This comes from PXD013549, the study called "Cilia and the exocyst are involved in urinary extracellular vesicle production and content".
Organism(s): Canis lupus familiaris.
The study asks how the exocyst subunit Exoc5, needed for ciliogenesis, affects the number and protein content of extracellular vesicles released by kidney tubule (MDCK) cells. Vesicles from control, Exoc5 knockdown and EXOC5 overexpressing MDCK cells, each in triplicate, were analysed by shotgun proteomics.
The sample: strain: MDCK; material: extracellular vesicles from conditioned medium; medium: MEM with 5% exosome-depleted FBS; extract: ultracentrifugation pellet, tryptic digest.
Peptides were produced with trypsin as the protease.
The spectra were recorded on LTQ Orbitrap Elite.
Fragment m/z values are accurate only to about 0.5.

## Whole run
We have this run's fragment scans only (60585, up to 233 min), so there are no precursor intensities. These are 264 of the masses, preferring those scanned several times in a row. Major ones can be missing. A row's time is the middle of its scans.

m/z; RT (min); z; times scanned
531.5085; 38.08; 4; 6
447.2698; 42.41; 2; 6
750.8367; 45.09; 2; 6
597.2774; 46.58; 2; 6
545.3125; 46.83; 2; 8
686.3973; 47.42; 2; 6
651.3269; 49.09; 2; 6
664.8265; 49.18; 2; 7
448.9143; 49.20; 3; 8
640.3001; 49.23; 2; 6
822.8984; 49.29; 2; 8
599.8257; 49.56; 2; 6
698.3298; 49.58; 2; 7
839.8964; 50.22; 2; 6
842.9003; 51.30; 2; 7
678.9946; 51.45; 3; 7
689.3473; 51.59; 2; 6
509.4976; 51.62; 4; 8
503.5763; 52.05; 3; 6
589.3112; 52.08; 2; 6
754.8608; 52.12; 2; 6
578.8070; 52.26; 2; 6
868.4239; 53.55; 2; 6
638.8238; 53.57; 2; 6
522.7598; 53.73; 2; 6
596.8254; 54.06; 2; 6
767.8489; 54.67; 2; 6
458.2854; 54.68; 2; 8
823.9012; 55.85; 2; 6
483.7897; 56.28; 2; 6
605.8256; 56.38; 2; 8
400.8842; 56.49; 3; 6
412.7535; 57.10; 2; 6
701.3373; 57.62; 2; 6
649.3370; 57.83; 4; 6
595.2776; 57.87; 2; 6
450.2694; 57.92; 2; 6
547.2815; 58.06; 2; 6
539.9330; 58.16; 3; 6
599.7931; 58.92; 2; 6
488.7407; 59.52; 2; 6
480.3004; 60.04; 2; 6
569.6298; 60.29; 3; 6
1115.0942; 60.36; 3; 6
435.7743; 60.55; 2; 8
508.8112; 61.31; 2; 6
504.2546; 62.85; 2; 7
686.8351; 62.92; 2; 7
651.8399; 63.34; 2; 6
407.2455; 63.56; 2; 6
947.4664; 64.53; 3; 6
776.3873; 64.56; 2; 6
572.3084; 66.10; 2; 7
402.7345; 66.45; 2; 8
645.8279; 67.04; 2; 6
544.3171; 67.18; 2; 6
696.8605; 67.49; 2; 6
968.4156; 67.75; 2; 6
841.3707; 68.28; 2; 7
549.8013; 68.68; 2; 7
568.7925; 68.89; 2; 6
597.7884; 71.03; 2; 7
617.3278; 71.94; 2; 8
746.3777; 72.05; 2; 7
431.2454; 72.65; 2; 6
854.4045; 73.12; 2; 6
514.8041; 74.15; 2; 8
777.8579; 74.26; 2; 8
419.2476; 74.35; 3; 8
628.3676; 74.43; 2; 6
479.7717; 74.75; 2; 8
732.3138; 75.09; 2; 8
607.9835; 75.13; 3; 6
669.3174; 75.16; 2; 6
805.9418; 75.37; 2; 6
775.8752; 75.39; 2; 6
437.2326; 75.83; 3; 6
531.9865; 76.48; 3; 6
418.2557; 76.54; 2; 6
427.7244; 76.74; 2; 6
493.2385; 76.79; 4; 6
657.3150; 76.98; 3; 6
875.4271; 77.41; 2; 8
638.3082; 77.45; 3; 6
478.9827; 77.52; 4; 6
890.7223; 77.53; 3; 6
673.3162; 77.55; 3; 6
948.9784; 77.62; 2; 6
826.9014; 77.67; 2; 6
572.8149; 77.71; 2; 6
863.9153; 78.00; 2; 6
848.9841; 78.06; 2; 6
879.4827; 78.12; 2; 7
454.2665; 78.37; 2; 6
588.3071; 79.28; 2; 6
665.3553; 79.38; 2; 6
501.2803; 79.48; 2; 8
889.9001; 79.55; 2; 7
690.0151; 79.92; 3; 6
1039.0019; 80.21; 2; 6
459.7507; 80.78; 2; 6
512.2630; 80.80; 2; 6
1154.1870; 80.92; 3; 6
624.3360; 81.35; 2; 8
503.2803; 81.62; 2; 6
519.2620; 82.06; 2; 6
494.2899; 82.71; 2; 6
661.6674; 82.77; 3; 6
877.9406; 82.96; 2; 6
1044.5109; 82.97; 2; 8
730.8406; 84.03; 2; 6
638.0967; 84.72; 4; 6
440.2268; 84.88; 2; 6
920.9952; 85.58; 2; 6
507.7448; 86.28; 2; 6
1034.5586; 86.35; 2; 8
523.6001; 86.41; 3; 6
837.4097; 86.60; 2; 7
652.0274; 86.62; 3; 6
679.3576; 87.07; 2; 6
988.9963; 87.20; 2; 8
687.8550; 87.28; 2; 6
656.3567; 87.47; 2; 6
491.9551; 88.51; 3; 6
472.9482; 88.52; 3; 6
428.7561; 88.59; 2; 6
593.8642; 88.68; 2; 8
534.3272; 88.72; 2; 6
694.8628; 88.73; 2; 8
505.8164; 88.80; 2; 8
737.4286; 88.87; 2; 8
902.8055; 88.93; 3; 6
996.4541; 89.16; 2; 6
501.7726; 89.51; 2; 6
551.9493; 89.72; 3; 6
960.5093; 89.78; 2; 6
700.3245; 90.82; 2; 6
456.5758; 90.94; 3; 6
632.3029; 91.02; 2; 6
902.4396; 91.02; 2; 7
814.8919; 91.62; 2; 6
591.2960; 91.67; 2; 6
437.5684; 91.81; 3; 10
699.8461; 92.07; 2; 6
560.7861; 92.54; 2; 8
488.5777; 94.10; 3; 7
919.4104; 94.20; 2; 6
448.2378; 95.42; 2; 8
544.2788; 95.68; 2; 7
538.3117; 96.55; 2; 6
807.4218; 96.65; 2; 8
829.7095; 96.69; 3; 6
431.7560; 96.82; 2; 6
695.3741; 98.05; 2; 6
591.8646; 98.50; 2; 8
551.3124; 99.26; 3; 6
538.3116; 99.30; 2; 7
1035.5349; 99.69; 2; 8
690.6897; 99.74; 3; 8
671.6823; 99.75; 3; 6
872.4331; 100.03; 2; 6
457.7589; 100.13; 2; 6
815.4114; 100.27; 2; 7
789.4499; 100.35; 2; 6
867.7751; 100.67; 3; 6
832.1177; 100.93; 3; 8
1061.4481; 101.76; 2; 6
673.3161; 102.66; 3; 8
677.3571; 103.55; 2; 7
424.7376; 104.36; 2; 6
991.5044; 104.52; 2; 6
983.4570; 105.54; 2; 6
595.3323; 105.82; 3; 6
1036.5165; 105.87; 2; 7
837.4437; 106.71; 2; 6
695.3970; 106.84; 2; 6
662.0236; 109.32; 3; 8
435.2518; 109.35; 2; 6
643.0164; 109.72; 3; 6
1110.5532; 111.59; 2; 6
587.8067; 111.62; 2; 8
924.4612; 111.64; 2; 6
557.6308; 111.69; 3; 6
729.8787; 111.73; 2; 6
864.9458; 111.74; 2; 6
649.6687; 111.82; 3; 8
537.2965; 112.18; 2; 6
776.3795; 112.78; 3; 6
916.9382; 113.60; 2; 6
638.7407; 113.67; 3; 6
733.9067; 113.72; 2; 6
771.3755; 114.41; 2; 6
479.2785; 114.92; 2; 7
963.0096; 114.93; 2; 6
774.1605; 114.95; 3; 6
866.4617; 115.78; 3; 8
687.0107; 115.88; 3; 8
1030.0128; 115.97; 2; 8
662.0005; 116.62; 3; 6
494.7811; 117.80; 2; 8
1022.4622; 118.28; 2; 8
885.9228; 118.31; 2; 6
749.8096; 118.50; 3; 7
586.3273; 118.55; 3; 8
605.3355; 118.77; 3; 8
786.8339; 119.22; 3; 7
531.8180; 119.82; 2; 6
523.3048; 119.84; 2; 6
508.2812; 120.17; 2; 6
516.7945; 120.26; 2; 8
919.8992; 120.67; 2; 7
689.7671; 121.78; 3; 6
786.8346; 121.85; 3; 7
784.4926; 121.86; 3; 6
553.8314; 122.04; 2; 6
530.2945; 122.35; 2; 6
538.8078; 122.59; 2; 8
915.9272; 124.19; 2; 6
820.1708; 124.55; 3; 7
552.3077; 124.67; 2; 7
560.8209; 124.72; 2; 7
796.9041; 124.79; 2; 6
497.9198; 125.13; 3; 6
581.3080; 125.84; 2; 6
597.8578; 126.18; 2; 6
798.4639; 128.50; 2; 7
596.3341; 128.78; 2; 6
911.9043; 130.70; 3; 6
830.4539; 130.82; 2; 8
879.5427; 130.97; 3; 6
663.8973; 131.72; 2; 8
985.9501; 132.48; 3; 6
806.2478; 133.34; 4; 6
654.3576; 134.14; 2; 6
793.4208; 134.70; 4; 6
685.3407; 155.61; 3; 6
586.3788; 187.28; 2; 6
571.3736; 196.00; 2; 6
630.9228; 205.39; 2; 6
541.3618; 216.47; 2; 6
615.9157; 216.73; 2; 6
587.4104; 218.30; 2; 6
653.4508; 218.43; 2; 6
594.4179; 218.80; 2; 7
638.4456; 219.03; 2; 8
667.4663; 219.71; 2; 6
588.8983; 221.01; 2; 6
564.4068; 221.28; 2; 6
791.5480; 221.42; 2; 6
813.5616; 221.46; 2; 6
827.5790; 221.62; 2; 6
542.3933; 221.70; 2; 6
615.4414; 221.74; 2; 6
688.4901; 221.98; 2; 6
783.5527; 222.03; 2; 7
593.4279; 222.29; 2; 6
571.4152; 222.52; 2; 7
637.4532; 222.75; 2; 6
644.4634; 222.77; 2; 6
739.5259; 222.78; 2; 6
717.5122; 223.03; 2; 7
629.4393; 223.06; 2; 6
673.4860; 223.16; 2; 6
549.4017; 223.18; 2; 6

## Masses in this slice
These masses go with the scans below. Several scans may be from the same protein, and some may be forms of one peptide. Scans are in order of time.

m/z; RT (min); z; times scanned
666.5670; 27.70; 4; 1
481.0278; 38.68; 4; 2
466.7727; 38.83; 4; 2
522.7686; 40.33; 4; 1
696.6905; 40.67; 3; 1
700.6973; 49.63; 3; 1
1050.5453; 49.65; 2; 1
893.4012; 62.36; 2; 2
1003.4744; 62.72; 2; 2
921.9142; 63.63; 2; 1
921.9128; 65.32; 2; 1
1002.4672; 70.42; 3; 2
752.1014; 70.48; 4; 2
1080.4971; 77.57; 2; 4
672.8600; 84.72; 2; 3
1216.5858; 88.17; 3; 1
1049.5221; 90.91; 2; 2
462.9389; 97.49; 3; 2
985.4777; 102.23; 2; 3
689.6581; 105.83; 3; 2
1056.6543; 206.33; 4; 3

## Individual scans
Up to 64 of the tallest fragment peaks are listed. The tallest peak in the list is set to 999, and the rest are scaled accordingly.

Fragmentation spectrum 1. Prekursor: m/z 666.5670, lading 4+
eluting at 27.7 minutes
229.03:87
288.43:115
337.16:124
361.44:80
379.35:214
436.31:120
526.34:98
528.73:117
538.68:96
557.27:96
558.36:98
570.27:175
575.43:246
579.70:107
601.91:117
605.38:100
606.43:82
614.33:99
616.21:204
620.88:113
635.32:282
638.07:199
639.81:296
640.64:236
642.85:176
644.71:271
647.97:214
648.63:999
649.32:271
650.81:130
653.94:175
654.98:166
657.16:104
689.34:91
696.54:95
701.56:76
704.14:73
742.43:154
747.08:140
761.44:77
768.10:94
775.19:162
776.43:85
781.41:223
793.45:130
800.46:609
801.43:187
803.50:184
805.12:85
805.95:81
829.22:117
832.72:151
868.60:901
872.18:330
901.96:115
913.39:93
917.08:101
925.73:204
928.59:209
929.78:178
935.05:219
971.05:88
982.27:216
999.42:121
Candidate peptides:
- ADRESAAVKPTENNEEESTSKQDK: 90%
From: Eukaryotic translation initiation factor 5B (A0A8C0NUI3)
Marked peaks: y5 605.38, y7 793.45, y15²⁺ 868.60, y17²⁺ 982.27, b7 701.56, b8 800.46, b9 928.59, b14²⁺ 742.43, y6-NH3 689.34, b8+i 801.43

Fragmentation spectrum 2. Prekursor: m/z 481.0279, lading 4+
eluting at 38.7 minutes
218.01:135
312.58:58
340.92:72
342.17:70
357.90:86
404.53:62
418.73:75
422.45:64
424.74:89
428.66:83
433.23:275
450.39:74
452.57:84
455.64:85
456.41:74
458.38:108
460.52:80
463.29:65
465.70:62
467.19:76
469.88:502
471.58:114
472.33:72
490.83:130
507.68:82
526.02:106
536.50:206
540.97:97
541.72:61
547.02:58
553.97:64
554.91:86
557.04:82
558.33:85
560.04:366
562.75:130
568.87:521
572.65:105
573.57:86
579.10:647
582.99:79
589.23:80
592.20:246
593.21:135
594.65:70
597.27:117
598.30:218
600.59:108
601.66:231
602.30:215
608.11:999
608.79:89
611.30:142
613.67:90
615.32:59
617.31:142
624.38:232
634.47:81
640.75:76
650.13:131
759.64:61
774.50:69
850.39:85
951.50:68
Candidate peptides:
- VSIRPAPETVKKPQD[+57.0215]AK: 50%
- VSIRPAPETVK[+57.0215]KPQDAK: 10%
- VSIRPAPETVKK[+57.0215]PQDAK: 10%
From: Complement C3 (C3, Q2UVX4, Bos taurus), a common contaminant, if the peptide is right
Marked peaks (best match): y2 218.01, y5 615.32, y9²⁺ 536.50, y15³⁺ 579.10, y16³⁺ 608.11, b6 624.38, b8 850.39, b9 951.50, b10²⁺ 526.02, b15³⁺ 568.87, y5-H2O 597.27, y5-NH3 598.30

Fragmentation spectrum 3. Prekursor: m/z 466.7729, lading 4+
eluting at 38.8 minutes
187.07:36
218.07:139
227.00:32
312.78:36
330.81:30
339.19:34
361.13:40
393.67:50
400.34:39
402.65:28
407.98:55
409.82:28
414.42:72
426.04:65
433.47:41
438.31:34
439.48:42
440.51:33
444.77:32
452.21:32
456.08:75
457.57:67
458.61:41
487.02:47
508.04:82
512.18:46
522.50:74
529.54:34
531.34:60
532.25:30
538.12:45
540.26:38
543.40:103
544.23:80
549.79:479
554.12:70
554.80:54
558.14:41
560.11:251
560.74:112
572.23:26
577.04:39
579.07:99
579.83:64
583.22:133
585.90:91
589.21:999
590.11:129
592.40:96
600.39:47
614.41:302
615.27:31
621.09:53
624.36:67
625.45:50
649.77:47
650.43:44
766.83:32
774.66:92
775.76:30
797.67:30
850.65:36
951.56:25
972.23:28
Candidate peptides:
- VSIRPAPETVKKPQDAK: 99%
From: Complement C3 (C3, Q2UVX4, Bos taurus), a common contaminant
Marked peaks: y2 218.07, y5 558.14, y9²⁺ 508.04, y10²⁺ 572.23, y15³⁺ 560.11, y16³⁺ 589.21, b2 187.07, b6 624.36, b9 951.56, b15³⁺ 549.79, y5-H2O 540.26, y16-H2O³⁺ 583.22

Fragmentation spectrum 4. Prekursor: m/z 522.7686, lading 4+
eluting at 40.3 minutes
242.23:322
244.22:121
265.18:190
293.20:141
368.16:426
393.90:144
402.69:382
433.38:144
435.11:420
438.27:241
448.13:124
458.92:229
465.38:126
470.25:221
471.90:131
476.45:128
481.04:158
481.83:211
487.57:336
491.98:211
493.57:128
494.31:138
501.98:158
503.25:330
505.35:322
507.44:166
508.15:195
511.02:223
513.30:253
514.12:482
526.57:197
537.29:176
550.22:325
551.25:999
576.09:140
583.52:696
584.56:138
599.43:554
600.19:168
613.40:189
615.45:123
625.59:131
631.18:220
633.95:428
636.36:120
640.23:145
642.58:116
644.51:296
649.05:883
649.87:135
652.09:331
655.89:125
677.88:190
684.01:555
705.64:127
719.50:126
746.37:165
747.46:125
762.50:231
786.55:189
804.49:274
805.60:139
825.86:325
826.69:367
Candidate peptides:
- YEKEVHHDIREDVPPPK: 98%
From: CXADR Ig-like cell adhesion molecule (CXADR, A0A8C0MME1)
Marked peaks: y2 244.22, y4 438.27, y5 537.29, y11³⁺ 435.11, y15³⁺ 599.43, b4 550.22, b5 649.05, b9²⁺ 576.09, b13²⁺ 825.86, b5-H2O 631.18, y10²⁺ or b14³⁺ 583.52, y6 or y11²⁺ 652.09, b5+i 649.87

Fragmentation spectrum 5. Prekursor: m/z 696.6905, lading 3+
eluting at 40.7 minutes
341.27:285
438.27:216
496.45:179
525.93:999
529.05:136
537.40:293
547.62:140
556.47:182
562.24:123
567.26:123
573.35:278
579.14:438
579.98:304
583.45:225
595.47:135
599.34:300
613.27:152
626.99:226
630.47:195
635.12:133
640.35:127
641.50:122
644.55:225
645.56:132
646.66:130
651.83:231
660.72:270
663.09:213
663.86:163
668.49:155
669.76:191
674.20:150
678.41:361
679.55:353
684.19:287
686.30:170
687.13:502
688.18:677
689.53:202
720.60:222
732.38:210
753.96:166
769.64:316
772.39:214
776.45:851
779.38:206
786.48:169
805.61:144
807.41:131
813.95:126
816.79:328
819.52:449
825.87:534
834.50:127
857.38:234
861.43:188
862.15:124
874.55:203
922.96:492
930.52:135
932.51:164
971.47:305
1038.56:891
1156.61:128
Same neutral mass as scan 4, in a different charge state and at about the same time. The peaks in common include that scan's b13²⁺, y4, y5 and y15³⁺.
Candidate peptides:
- YEKEVHHDIREDVPPPK: 99%
From: CXADR Ig-like cell adhesion molecule (CXADR, A0A8C0MME1)
Marked peaks: y3 341.27, y4 438.27, y5 537.40, y9²⁺ 525.93, y11²⁺ 651.83, y12²⁺ 720.60, y14²⁺ 834.50, y15³⁺ 599.34, b6 786.48, b8 1038.56, b12²⁺ 776.45, b13²⁺ 825.87, b14²⁺ 874.55, b15²⁺ 922.96, b16²⁺ 971.47, y10²⁺ or b14³⁺ 583.45

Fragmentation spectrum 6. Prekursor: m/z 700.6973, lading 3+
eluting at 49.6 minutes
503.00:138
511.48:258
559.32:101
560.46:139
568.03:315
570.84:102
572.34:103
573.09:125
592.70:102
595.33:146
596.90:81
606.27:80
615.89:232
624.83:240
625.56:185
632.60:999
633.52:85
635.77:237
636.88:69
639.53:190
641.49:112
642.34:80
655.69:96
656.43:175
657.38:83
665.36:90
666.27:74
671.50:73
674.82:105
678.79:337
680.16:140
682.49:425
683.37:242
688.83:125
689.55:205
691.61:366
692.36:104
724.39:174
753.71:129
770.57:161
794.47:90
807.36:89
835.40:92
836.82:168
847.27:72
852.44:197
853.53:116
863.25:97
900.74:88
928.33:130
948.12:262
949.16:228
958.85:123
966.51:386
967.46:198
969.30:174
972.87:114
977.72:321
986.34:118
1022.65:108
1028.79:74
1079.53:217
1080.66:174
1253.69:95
Candidate peptides:
- NADKHKDVIINQEGEYVK: 99%
From: Echinoderm microtubule-associated protein-like 4 (EML4, A0A8C0Z766)
Marked peaks: y5 595.33, y6 724.39, y7 852.44, y8 966.51, y9 1079.53, y10²⁺ 596.90, y14²⁺ 836.82, y15²⁺ 900.74, b9²⁺ 511.48, b10²⁺ 568.03, b11²⁺ 624.83, b12²⁺ 688.83, b13²⁺ 753.71, b17²⁺ 977.72, y7-NH3 835.40, y7+i 853.53, y8+i 967.46, y9+i 1080.66

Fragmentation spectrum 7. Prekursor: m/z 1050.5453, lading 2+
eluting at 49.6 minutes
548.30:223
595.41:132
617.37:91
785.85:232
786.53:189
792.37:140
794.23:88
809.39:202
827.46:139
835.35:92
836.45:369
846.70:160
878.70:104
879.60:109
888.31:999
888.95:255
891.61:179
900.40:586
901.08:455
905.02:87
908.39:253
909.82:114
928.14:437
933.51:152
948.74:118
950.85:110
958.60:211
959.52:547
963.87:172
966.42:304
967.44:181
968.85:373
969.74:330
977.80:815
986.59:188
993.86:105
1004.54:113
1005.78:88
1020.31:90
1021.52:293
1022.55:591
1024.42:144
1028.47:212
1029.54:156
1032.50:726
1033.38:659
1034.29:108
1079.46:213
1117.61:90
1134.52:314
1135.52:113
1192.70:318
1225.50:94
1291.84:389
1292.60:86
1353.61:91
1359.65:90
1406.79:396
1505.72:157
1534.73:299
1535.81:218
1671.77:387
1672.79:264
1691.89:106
Same neutral mass as scan 6, in a different charge state and at about the same time. The peaks in common include scan 6's b17²⁺, y5, y8, y9, y14²⁺ and y15²⁺.
Candidate peptides:
- NADKHKDVIINQEGEYVK: 99%
From: Echinoderm microtubule-associated protein-like 4 (EML4, A0A8C0Z766)
Marked peaks: y5 595.41, y8 966.42, y9 1079.46, y10 1192.70, y11 1291.84, y12 1406.79, y13 1534.73, y14 1671.77, y14²⁺ 836.45, y15²⁺ 900.40, b7 809.39, b8 908.39, b9 1021.52, b10 1134.52, b13 1505.72, b15 1691.89, b16²⁺ 928.14, b17²⁺ 977.80, y7-NH3 835.35, b5-H2O 548.30, b7-NH3 792.37, b9-NH3 1004.54, b10-NH3 1117.61, b12-NH3 1359.65, y8+i 967.44, b10+i 1135.52, y13+i 1535.81, y14+i 1672.79

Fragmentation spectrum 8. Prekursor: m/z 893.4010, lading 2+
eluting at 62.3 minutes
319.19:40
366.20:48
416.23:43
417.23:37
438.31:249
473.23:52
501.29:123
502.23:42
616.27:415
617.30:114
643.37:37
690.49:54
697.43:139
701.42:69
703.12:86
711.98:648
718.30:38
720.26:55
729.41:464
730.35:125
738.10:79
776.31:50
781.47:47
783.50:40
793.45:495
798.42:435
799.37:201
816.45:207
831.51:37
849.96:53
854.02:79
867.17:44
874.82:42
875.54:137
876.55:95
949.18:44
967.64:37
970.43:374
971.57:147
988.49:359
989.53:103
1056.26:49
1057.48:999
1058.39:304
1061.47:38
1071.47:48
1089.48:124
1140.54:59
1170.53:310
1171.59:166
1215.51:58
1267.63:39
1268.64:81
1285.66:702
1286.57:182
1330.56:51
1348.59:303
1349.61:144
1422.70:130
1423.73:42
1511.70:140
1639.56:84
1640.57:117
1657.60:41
Candidate peptides:
- SLYHDISGDTSGDYQK: 99%
From: Annexin (A0A8C0Z6P4)
Marked peaks: y3 438.31, y6 697.43, y7 798.42, y9 970.43, y10 1057.48, y11 1170.53, y12 1285.66, y12²⁺ 643.37, y13 1422.70, y13²⁺ 711.98, y14²⁺ 793.45, y15²⁺ 849.96, b4 501.29, b5 616.27, b6 729.41, b7 816.45, b9 988.49, b10 1089.48, b13 1348.59, b14 1511.70, y7-NH3 781.47, y12-H2O 1267.63, y12-NH3 1268.64, y13-H2O²⁺ 703.12, b10-H2O 1071.47, b12-H2O 1215.51, b13-H2O 1330.56, a4 473.23, a6 701.42, a10 1061.47, b4+i 502.23, b5+i 617.30, b6+i 730.35, y7+i 799.37, y9+i 971.57, b9+i 989.53, y10+i 1058.39, y11+i 1171.59, y12+i 1286.57, b13+i 1349.61, y13+i 1423.73

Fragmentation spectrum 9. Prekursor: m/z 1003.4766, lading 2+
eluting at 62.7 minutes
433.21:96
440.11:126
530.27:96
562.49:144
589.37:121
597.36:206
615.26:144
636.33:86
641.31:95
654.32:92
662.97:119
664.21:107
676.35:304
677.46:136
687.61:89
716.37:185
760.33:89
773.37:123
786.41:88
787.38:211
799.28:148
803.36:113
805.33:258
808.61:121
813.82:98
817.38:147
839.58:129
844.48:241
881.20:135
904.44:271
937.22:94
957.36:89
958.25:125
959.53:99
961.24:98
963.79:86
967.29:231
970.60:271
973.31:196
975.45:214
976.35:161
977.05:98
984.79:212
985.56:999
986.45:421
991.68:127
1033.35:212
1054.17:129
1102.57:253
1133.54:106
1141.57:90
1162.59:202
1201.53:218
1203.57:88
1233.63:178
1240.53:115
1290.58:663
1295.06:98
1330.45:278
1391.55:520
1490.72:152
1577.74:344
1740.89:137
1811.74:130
Candidate peptides:
- GHAYSVTGAEEVESGGSLQK: 99%
From: Calpain-2 catalytic subunit (CAPN2, A0A8C0SUD0)
Marked peaks: y6 589.37, y7 676.35, y8 805.33, y9 904.44, y10 1033.35, y11 1162.59, y12 1233.63, y13 1290.58, y14 1391.55, y15 1490.72, y16 1577.74, y17 1740.89, y18 1811.74, b6 615.26, b7 716.37, b8 773.37, b9 844.48, b10 973.31, b11 1102.57, b12 1201.53, b13 1330.45, y8-H2O 787.38, b6-H2O 597.36, y7+i 677.46

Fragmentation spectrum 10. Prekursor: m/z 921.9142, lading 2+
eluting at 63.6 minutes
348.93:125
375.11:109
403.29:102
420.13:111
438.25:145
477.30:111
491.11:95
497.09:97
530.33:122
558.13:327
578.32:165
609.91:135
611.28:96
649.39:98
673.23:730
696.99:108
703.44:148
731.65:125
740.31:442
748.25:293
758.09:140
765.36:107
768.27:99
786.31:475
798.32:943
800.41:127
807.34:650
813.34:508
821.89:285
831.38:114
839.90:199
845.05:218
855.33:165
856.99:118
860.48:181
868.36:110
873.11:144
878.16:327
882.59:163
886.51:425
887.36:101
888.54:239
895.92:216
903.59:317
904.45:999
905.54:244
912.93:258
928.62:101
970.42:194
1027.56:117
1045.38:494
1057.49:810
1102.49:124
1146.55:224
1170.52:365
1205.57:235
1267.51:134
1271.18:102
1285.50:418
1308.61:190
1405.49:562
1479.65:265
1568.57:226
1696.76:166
Against scan 8, the neutral mass is about 57.03 Da heavier. Shared peaks include scan 8's y3, y7, y9, y10, y11 and y12. Moved by the same mass: scan 8's b4 to 558.13, b5 to 673.23, b6 to 786.31, b9 to 1045.38, b10 to 1146.55.
Candidate peptides:
- SLYH[+57.0215]DISGDTSGDYQK: 90%
From: Annexin (A0A8C0Z6P4)
Marked peaks: y3 438.25, y7 798.32, y9 970.42, y10 1057.49, y11 1170.52, y12 1285.50, y13 1479.65, y13²⁺ 740.31, y14²⁺ 821.89, y15²⁺ 878.16, b4 558.13, b5 673.23, b6 786.31, b9 1045.38, b10 1146.55, b13 1405.49, b13²⁺ 703.44, b14 1568.57, b15 1696.76, y3-H2O 420.13, y12-H2O 1267.51, b6-H2O 768.27, b7-H2O 855.33, prec-H2O²⁺ 912.93

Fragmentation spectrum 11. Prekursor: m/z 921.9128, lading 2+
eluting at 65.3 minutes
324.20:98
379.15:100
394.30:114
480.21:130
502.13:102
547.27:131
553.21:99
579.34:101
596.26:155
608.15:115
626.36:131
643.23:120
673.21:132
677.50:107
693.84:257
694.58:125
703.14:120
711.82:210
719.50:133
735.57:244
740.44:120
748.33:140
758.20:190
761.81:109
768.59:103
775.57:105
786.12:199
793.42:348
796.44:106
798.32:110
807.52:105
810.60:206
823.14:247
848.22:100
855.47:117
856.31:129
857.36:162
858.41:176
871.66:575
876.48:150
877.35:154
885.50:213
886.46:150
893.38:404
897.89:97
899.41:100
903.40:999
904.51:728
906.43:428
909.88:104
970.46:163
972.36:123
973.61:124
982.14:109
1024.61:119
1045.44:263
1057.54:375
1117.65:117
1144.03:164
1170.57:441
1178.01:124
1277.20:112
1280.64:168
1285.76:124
Same precursor as scan 10, but 2 min later. A modification may sit on another residue here, which would move the fragments between the two sites. The peaks in common include scan 10's b5, b9, y7, y9, y10, y11 and y12.
Candidate peptides:
- [+57.0215]-SLYHDISGDTSGDYQK: 55%
From: Annexin (A0A8C0Z6P4), if the peptide is right
Marked peaks: y4 553.21, y7 798.32, y9 970.46, y10 1057.54, y11 1170.57, y12 1285.76, y13²⁺ 711.82, y14²⁺ 793.42, b5 673.21, b9 1045.44, b7-H2O 855.47

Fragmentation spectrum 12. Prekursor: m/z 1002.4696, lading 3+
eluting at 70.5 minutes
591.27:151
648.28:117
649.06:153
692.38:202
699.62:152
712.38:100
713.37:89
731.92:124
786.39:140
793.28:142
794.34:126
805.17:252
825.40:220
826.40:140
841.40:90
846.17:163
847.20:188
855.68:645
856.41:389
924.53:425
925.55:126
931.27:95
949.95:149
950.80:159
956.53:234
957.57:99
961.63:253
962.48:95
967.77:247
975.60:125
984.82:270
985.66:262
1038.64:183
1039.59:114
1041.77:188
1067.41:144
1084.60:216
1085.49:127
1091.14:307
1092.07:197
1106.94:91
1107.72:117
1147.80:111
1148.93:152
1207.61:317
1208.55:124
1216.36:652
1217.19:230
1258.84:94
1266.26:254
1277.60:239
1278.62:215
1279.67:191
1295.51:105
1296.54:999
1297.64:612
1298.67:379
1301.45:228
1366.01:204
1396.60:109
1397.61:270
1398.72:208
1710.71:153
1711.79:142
Candidate peptides:
- SQEMVHLVNKEPSETPDQYTTADETR: 99%
From: CD44 antigen (CD44, Q28284)
Marked peaks: y5 591.27, y6 692.38, y7 793.28, y8 956.53, y9 1084.60, y11 1296.54, y12 1397.61, y12²⁺ 699.62, y15 1710.71, y17²⁺ 984.82, y18²⁺ 1041.77, y19²⁺ 1091.14, y20²⁺ 1147.80, y21²⁺ 1216.36, b6 712.38, b7 825.40, b8 924.53, b9 1038.64, b11 1295.51, b14²⁺ 805.17, b15²⁺ 855.68, b17²⁺ 961.63, b19²⁺ 1106.94, b23²⁺ 1301.45, b24²⁺ 1366.01, y9-NH3 1067.41, b11-H2O 1277.60, b7+i 826.40, b8+i 925.55, y8+i 957.57, b9+i 1039.59, y9+i 1085.49, b11-H2O+i 1278.62, y11+i 1297.64, y12+i 1398.72, y15+i 1711.79

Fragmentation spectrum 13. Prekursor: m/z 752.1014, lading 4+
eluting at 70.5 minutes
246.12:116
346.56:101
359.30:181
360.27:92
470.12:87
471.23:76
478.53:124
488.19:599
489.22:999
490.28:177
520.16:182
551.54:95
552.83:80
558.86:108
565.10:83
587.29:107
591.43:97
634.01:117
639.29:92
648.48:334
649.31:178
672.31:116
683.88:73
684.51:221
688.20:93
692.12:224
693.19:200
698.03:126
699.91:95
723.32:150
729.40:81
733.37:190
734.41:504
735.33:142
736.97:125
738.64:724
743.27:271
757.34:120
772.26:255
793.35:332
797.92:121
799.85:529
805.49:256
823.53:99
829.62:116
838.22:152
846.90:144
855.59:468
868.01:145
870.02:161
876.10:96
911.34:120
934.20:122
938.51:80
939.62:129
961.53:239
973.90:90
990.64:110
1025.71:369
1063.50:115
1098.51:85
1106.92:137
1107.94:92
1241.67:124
The same neutral mass as scan 12, in a different charge state and at about the same time. Recurring here: scan 12's b15²⁺, b17²⁺, b19²⁺, y6 and y7.
Candidate peptides:
- SQEMVHLVNKEPSETPDQYTTADETR: 90%
From: CD44 antigen (CD44, Q28284)
Marked peaks: y4 520.16, y6 692.12, y6²⁺ 346.56, y7 793.35, b11²⁺ 648.48, b15²⁺ 855.59, b17²⁺ 961.53, b18²⁺ 1025.71, b18³⁺ 683.88, b19²⁺ 1106.92, b19³⁺ 738.64, b20³⁺ 772.26, b22³⁺ 829.62

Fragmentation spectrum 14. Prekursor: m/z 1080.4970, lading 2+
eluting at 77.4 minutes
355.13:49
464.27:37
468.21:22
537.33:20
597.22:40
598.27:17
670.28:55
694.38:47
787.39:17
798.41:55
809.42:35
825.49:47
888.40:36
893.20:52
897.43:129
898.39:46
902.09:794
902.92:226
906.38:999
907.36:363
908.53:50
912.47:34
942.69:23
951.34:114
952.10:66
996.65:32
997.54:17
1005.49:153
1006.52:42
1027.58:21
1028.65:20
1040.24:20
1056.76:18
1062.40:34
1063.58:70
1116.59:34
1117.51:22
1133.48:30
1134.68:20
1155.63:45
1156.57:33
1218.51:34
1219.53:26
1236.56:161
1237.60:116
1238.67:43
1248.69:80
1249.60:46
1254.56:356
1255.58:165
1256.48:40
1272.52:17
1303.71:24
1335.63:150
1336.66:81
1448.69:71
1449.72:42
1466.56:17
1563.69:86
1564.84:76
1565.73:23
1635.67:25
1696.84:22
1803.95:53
Candidate peptides:
- EEVPAADLSDQVPDTESETK: 99%
From: Complement C3 (C3, Q2UVX4, Bos taurus), a common contaminant
Marked peaks: y4 464.27, y7 809.42, y8 906.38, y9 1005.49, y10 1133.48, y11 1248.69, y12 1335.63, y14 1563.69, y17²⁺ 902.09, y18²⁺ 951.34, b6 597.22, b8 825.49, b9 912.47, b10 1027.58, b11 1155.63, b12 1254.56, b16 1696.84, y8-H2O 888.40, y10-NH3 1116.59, b12-H2O 1236.56, b6+i 598.27, y8+i 907.36, y9+i 1006.52, y10-NH3+i 1117.51, y10+i 1134.68, b11+i 1156.57, y11+i 1249.60, b12+i 1255.58, y12+i 1336.66, y14+i 1564.84

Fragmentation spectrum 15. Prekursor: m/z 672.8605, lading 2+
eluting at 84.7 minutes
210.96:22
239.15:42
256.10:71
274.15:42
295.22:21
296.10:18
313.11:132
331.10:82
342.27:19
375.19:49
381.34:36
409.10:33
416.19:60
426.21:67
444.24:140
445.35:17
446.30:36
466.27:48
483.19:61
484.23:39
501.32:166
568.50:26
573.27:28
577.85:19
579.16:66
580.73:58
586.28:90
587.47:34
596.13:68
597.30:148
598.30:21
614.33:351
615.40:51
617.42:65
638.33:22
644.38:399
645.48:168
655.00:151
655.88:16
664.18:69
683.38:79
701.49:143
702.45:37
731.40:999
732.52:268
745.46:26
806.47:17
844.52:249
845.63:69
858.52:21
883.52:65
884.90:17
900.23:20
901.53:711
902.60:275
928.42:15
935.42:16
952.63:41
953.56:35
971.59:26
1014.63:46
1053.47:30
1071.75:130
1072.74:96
Candidate peptides:
- GEGSLGLSQLEVR: 40%
- GEGSLGSLQLEVR: 35%
Marked peaks (best match): y2 274.15, y5 644.38, y6 731.40, y7 844.52, y8 901.53, y9 1014.63, b4 331.10, b5 444.24, b6 501.32, b7 614.33, b8 701.49, y2-H2O 256.10, y8-H2O 883.52, b4-H2O 313.11, b5-H2O 426.21, b6-H2O 483.19, b7-NH3 597.30, b8-H2O 683.38, b11-H2O 1053.47, a5 416.19, b5+i 445.35, b7-NH3+i 598.30, b7+i 615.40, y5+i 645.48, b8+i 702.45, y6+i 732.52, y7+i 845.63, y8+i 902.60

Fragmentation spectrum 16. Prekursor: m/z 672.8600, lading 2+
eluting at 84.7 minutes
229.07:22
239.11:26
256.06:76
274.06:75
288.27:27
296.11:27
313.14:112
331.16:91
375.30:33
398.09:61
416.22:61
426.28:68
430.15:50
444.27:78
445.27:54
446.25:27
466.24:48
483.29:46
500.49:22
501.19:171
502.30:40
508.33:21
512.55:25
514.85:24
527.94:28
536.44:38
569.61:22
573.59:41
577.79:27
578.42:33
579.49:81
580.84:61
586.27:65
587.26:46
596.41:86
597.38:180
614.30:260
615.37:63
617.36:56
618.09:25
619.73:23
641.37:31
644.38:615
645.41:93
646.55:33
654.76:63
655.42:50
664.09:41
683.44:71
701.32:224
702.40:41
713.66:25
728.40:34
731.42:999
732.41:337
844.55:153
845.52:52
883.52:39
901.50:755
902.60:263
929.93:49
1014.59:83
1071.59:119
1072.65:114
Candidate peptides:
- GEGSLGLSQLEVR: 60%
- GEGSLGSLQLEVR: 15%
Marked peaks (best match): y2 274.06, y5 644.38, y6 731.42, y7 844.55, y8 901.50, y9 1014.59, b4 331.16, b5 444.27, b6 501.19, b7 614.30, b8 701.32, b11 1071.59, y8-H2O 883.52, b4-H2O 313.14, b5-H2O 426.28, b6-H2O 483.29, b7-H2O 596.41, a5 416.22, a7 586.27, b6+i 502.30, b7+i 615.37, y5+i 645.41, b8+i 702.40, y6+i 732.41, y7+i 845.52, y8+i 902.60

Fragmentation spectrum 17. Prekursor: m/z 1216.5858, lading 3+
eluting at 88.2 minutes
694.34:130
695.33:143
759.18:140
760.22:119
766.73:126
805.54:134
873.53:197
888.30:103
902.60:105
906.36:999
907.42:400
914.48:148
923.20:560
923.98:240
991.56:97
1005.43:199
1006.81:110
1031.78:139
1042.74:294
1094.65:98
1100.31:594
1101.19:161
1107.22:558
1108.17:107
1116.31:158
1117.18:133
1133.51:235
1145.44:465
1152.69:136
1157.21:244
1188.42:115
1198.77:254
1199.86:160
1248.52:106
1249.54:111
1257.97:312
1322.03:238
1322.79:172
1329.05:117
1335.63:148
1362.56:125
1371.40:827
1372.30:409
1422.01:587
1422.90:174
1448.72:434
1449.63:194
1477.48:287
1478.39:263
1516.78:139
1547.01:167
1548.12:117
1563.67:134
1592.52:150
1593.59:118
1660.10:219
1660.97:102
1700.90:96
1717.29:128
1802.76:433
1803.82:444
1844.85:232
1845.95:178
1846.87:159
Compared with scan 14, this peptide measures about 1487.76 Da heavier. Shared peaks include that scan's y8, y9, y10, y11, y12 and y14.
Candidate peptides:
- TLNPEHLGQ[+0.9840]GGVQREEVPAADLSDQVPDTESETK: 50%
- TLN[+0.9840]PEHLGQGGVQREEVPAADLSDQVPDTESETK: 30%
From: Complement C3 (C3, Q2UVX4, Bos taurus), a common contaminant
Marked peaks (best match): y6 694.34, y8 906.36, y9 1005.43, y10 1133.51, y11 1248.52, y12 1335.63, y13 1448.72, y14 1563.67, y17 1802.76, y25²⁺ 1329.05, y27²⁺ 1422.01, y31²⁺ 1660.10, y31³⁺ 1107.22, y32²⁺ 1717.29, y32³⁺ 1145.44, b9 991.56, b17²⁺ 923.20, b21²⁺ 1100.31, b22²⁺ 1157.21, b24²⁺ 1257.97, b25²⁺ 1322.03, b26²⁺ 1371.40, b32²⁺ 1700.90, b17-H2O²⁺ 914.48, y8+i 907.42, y13+i 1449.63, y17+i 1803.82

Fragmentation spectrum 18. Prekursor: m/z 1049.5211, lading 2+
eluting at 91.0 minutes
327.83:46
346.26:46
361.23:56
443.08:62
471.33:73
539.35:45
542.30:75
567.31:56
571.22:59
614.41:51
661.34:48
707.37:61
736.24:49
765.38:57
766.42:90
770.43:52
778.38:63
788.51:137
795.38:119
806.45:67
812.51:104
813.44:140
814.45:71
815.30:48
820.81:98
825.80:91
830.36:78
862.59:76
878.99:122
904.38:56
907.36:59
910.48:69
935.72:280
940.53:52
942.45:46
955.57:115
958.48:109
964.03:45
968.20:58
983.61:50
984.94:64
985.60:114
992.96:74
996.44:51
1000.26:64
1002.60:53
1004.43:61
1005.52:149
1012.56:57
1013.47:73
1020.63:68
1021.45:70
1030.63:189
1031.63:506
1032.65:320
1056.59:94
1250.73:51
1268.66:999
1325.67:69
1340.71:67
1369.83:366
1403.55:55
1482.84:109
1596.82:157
Candidate peptides:
- VEIC[+57.0215]NLTPDTLTSESYKK: 99%
From: Calpain-2 catalytic subunit (CAPN2, A0A8C0SUD0)
Marked peaks: y8 955.57, y9 1056.59, y11 1268.66, y12 1369.83, y13 1482.84, y14 1596.82, y15²⁺ 878.99, y16²⁺ 935.72, y17²⁺ 1000.26, b7 830.36, y11-H2O 1250.73, b7-H2O 812.51, b7-NH3 813.44, b8-NH3 910.48, b12-NH3 1340.71, b7-NH3+i 814.45

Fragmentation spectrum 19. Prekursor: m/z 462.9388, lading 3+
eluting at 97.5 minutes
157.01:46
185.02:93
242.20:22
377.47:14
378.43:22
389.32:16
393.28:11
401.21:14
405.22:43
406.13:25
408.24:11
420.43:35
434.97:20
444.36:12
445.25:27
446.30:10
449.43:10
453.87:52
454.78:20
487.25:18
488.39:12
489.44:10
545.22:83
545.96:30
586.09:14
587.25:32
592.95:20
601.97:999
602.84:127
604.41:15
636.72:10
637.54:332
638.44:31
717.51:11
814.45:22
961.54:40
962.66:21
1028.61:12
Candidate peptides:
- LAIKFPDDQIVK: 99%
From: ATP-dependent 6-phosphofructokinase (PFKP, A0A8P0SB20)
Marked peaks: y7 814.45, y8 961.54, y9²⁺ 545.22, y10²⁺ 601.97, y11²⁺ 637.54, b2 185.02, y10-H2O²⁺ 592.95, a2 157.01, y8+i 962.66

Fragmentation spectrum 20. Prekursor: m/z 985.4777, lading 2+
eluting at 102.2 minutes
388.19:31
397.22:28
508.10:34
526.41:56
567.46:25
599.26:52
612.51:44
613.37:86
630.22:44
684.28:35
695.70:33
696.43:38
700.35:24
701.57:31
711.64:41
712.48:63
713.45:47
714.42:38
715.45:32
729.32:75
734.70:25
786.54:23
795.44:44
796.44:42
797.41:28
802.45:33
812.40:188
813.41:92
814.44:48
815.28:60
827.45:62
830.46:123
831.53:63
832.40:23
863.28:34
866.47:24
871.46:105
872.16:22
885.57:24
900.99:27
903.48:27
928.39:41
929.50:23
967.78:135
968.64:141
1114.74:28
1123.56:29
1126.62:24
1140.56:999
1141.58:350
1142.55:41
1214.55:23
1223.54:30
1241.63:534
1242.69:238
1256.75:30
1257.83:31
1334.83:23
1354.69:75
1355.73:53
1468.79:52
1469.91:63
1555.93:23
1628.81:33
Against scan 18, this peptide measures about 128.09 Da lighter. The peaks in common include scan 18's b7. Moved by the same mass: scan 18's y8 to 827.45 (y7 here), y11 to 1140.56 (y10 here), y12 to 1241.63 (y11 here), y13 to 1354.69 (y12 here), y14 to 1468.79 (y13 here).
Candidate peptides:
- VEIC[+57.0215]NLTPDTLTSESYK: 99%
From: Calpain-2 catalytic subunit (CAPN2, A0A8C0SUD0)
Marked peaks: y3 397.22, y4 526.41, y5 613.37, y7 827.45, y10 1140.56, y11 1241.63, y12 1354.69, y13 1468.79, y14 1628.81, y15²⁺ 871.46, b6 729.32, b7 830.46, b11 1256.75, y6-H2O 696.43, y10-NH3 1123.56, y11-H2O 1223.54, b5-NH3 599.26, b6-NH3 712.48, b7-H2O 812.40, b10-NH3 1126.62, a7 802.45, b7+i 831.53, y10+i 1141.58, y11+i 1242.69, y12+i 1355.73

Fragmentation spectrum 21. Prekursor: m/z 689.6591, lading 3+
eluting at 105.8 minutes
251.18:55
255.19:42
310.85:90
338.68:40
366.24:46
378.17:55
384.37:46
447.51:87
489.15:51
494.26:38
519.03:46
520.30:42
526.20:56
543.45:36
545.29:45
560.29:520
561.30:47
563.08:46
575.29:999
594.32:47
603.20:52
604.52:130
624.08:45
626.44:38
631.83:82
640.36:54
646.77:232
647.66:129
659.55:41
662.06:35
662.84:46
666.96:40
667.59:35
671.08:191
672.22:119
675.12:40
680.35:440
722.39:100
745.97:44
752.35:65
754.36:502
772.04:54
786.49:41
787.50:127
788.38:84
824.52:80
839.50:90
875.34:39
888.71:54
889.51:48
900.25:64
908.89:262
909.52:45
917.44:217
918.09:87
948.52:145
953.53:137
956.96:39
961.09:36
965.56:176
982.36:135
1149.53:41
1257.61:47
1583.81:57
Candidate peptides:
- HLNEIDLFHC[+57.0215]IDPNDSK: 99%
From: Prostaglandin E synthase 3 (A0A8C0RIE5)
Marked peaks: y5 560.29, y7 788.38, y8 948.52, y9²⁺ 543.45, y13²⁺ 787.50, y16²⁺ 965.56, b2 251.18, b4 494.26, b6 722.39, b10²⁺ 640.36, b12²⁺ 754.36, b15²⁺ 917.44, b16²⁺ 961.09, y5+i 561.30

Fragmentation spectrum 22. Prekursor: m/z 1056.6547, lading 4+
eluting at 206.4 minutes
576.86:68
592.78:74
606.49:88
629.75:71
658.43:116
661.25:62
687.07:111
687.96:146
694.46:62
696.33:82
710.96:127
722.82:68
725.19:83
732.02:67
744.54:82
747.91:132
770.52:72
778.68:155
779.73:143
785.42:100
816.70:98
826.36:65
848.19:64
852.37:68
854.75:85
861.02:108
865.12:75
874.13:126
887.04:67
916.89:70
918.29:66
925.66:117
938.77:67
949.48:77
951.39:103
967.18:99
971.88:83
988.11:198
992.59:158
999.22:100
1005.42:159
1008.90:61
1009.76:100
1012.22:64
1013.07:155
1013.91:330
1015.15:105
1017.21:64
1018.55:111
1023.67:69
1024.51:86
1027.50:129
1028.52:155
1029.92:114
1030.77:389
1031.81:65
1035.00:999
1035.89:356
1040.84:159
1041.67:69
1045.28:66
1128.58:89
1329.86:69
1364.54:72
Candidate peptides: not identified

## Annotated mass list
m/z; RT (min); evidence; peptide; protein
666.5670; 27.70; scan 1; ADRESAAVKPTENNEEESTSKQDK; Eukaryotic translation initiation factor 5B (A0A8C0NUI3)
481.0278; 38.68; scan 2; VSIRPAPETVKKPQD[+57.0215]AK (uncertain); C3 of Bos taurus, a contaminant, if the peptide is right
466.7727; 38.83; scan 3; VSIRPAPETVKKPQDAK; C3 of Bos taurus, a contaminant
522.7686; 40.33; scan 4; YEKEVHHDIREDVPPPK; CXADR
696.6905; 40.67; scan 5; YEKEVHHDIREDVPPPK; CXADR
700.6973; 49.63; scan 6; NADKHKDVIINQEGEYVK; EML4
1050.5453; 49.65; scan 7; NADKHKDVIINQEGEYVK; EML4
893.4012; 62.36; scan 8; SLYHDISGDTSGDYQK; Annexin (A0A8C0Z6P4)
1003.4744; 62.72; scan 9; GHAYSVTGAEEVESGGSLQK; CAPN2
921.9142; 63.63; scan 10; SLYH[+57.0215]DISGDTSGDYQK; Annexin (A0A8C0Z6P4)
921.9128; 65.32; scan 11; [+57.0215]-SLYHDISGDTSGDYQK (uncertain); Annexin (A0A8C0Z6P4), if the peptide is right
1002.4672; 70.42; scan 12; SQEMVHLVNKEPSETPDQYTTADETR; CD44
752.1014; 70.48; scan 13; SQEMVHLVNKEPSETPDQYTTADETR; CD44
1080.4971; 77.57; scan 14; EEVPAADLSDQVPDTESETK; C3 of Bos taurus, a contaminant
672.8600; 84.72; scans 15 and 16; GEGSLGLSQLEVR (uncertain); -
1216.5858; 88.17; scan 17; TLNPEHLGQ[+0.9840]GGVQREEVPAADLSDQVPDTESETK (site uncertain); C3 of Bos taurus, a contaminant
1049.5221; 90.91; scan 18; VEIC[+57.0215]NLTPDTLTSESYKK; CAPN2
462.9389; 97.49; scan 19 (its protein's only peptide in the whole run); LAIKFPDDQIVK; PFKP (rests on one peptide)
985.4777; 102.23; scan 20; VEIC[+57.0215]NLTPDTLTSESYK; CAPN2
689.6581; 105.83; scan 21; HLNEIDLFHC[+57.0215]IDPNDSK; Prostaglandin E synthase 3 (A0A8C0RIE5)
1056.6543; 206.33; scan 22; unlabelled; -

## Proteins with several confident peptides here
- Scans 3, 14 and 17: 3 peptides of Complement C3 (C3, Q2UVX4, Bos taurus), a common contaminant. These scans cover residues 945-978 and 1364-1380 of its 1661 residues. Scan 2 may belong here too.
- Scans 9, 18 and 20: 3 peptides of Calpain-2 catalytic subunit (CAPN2, A0A8C0SUD0). These scans cover residues 261-280 and 338-355 of its 700 residues.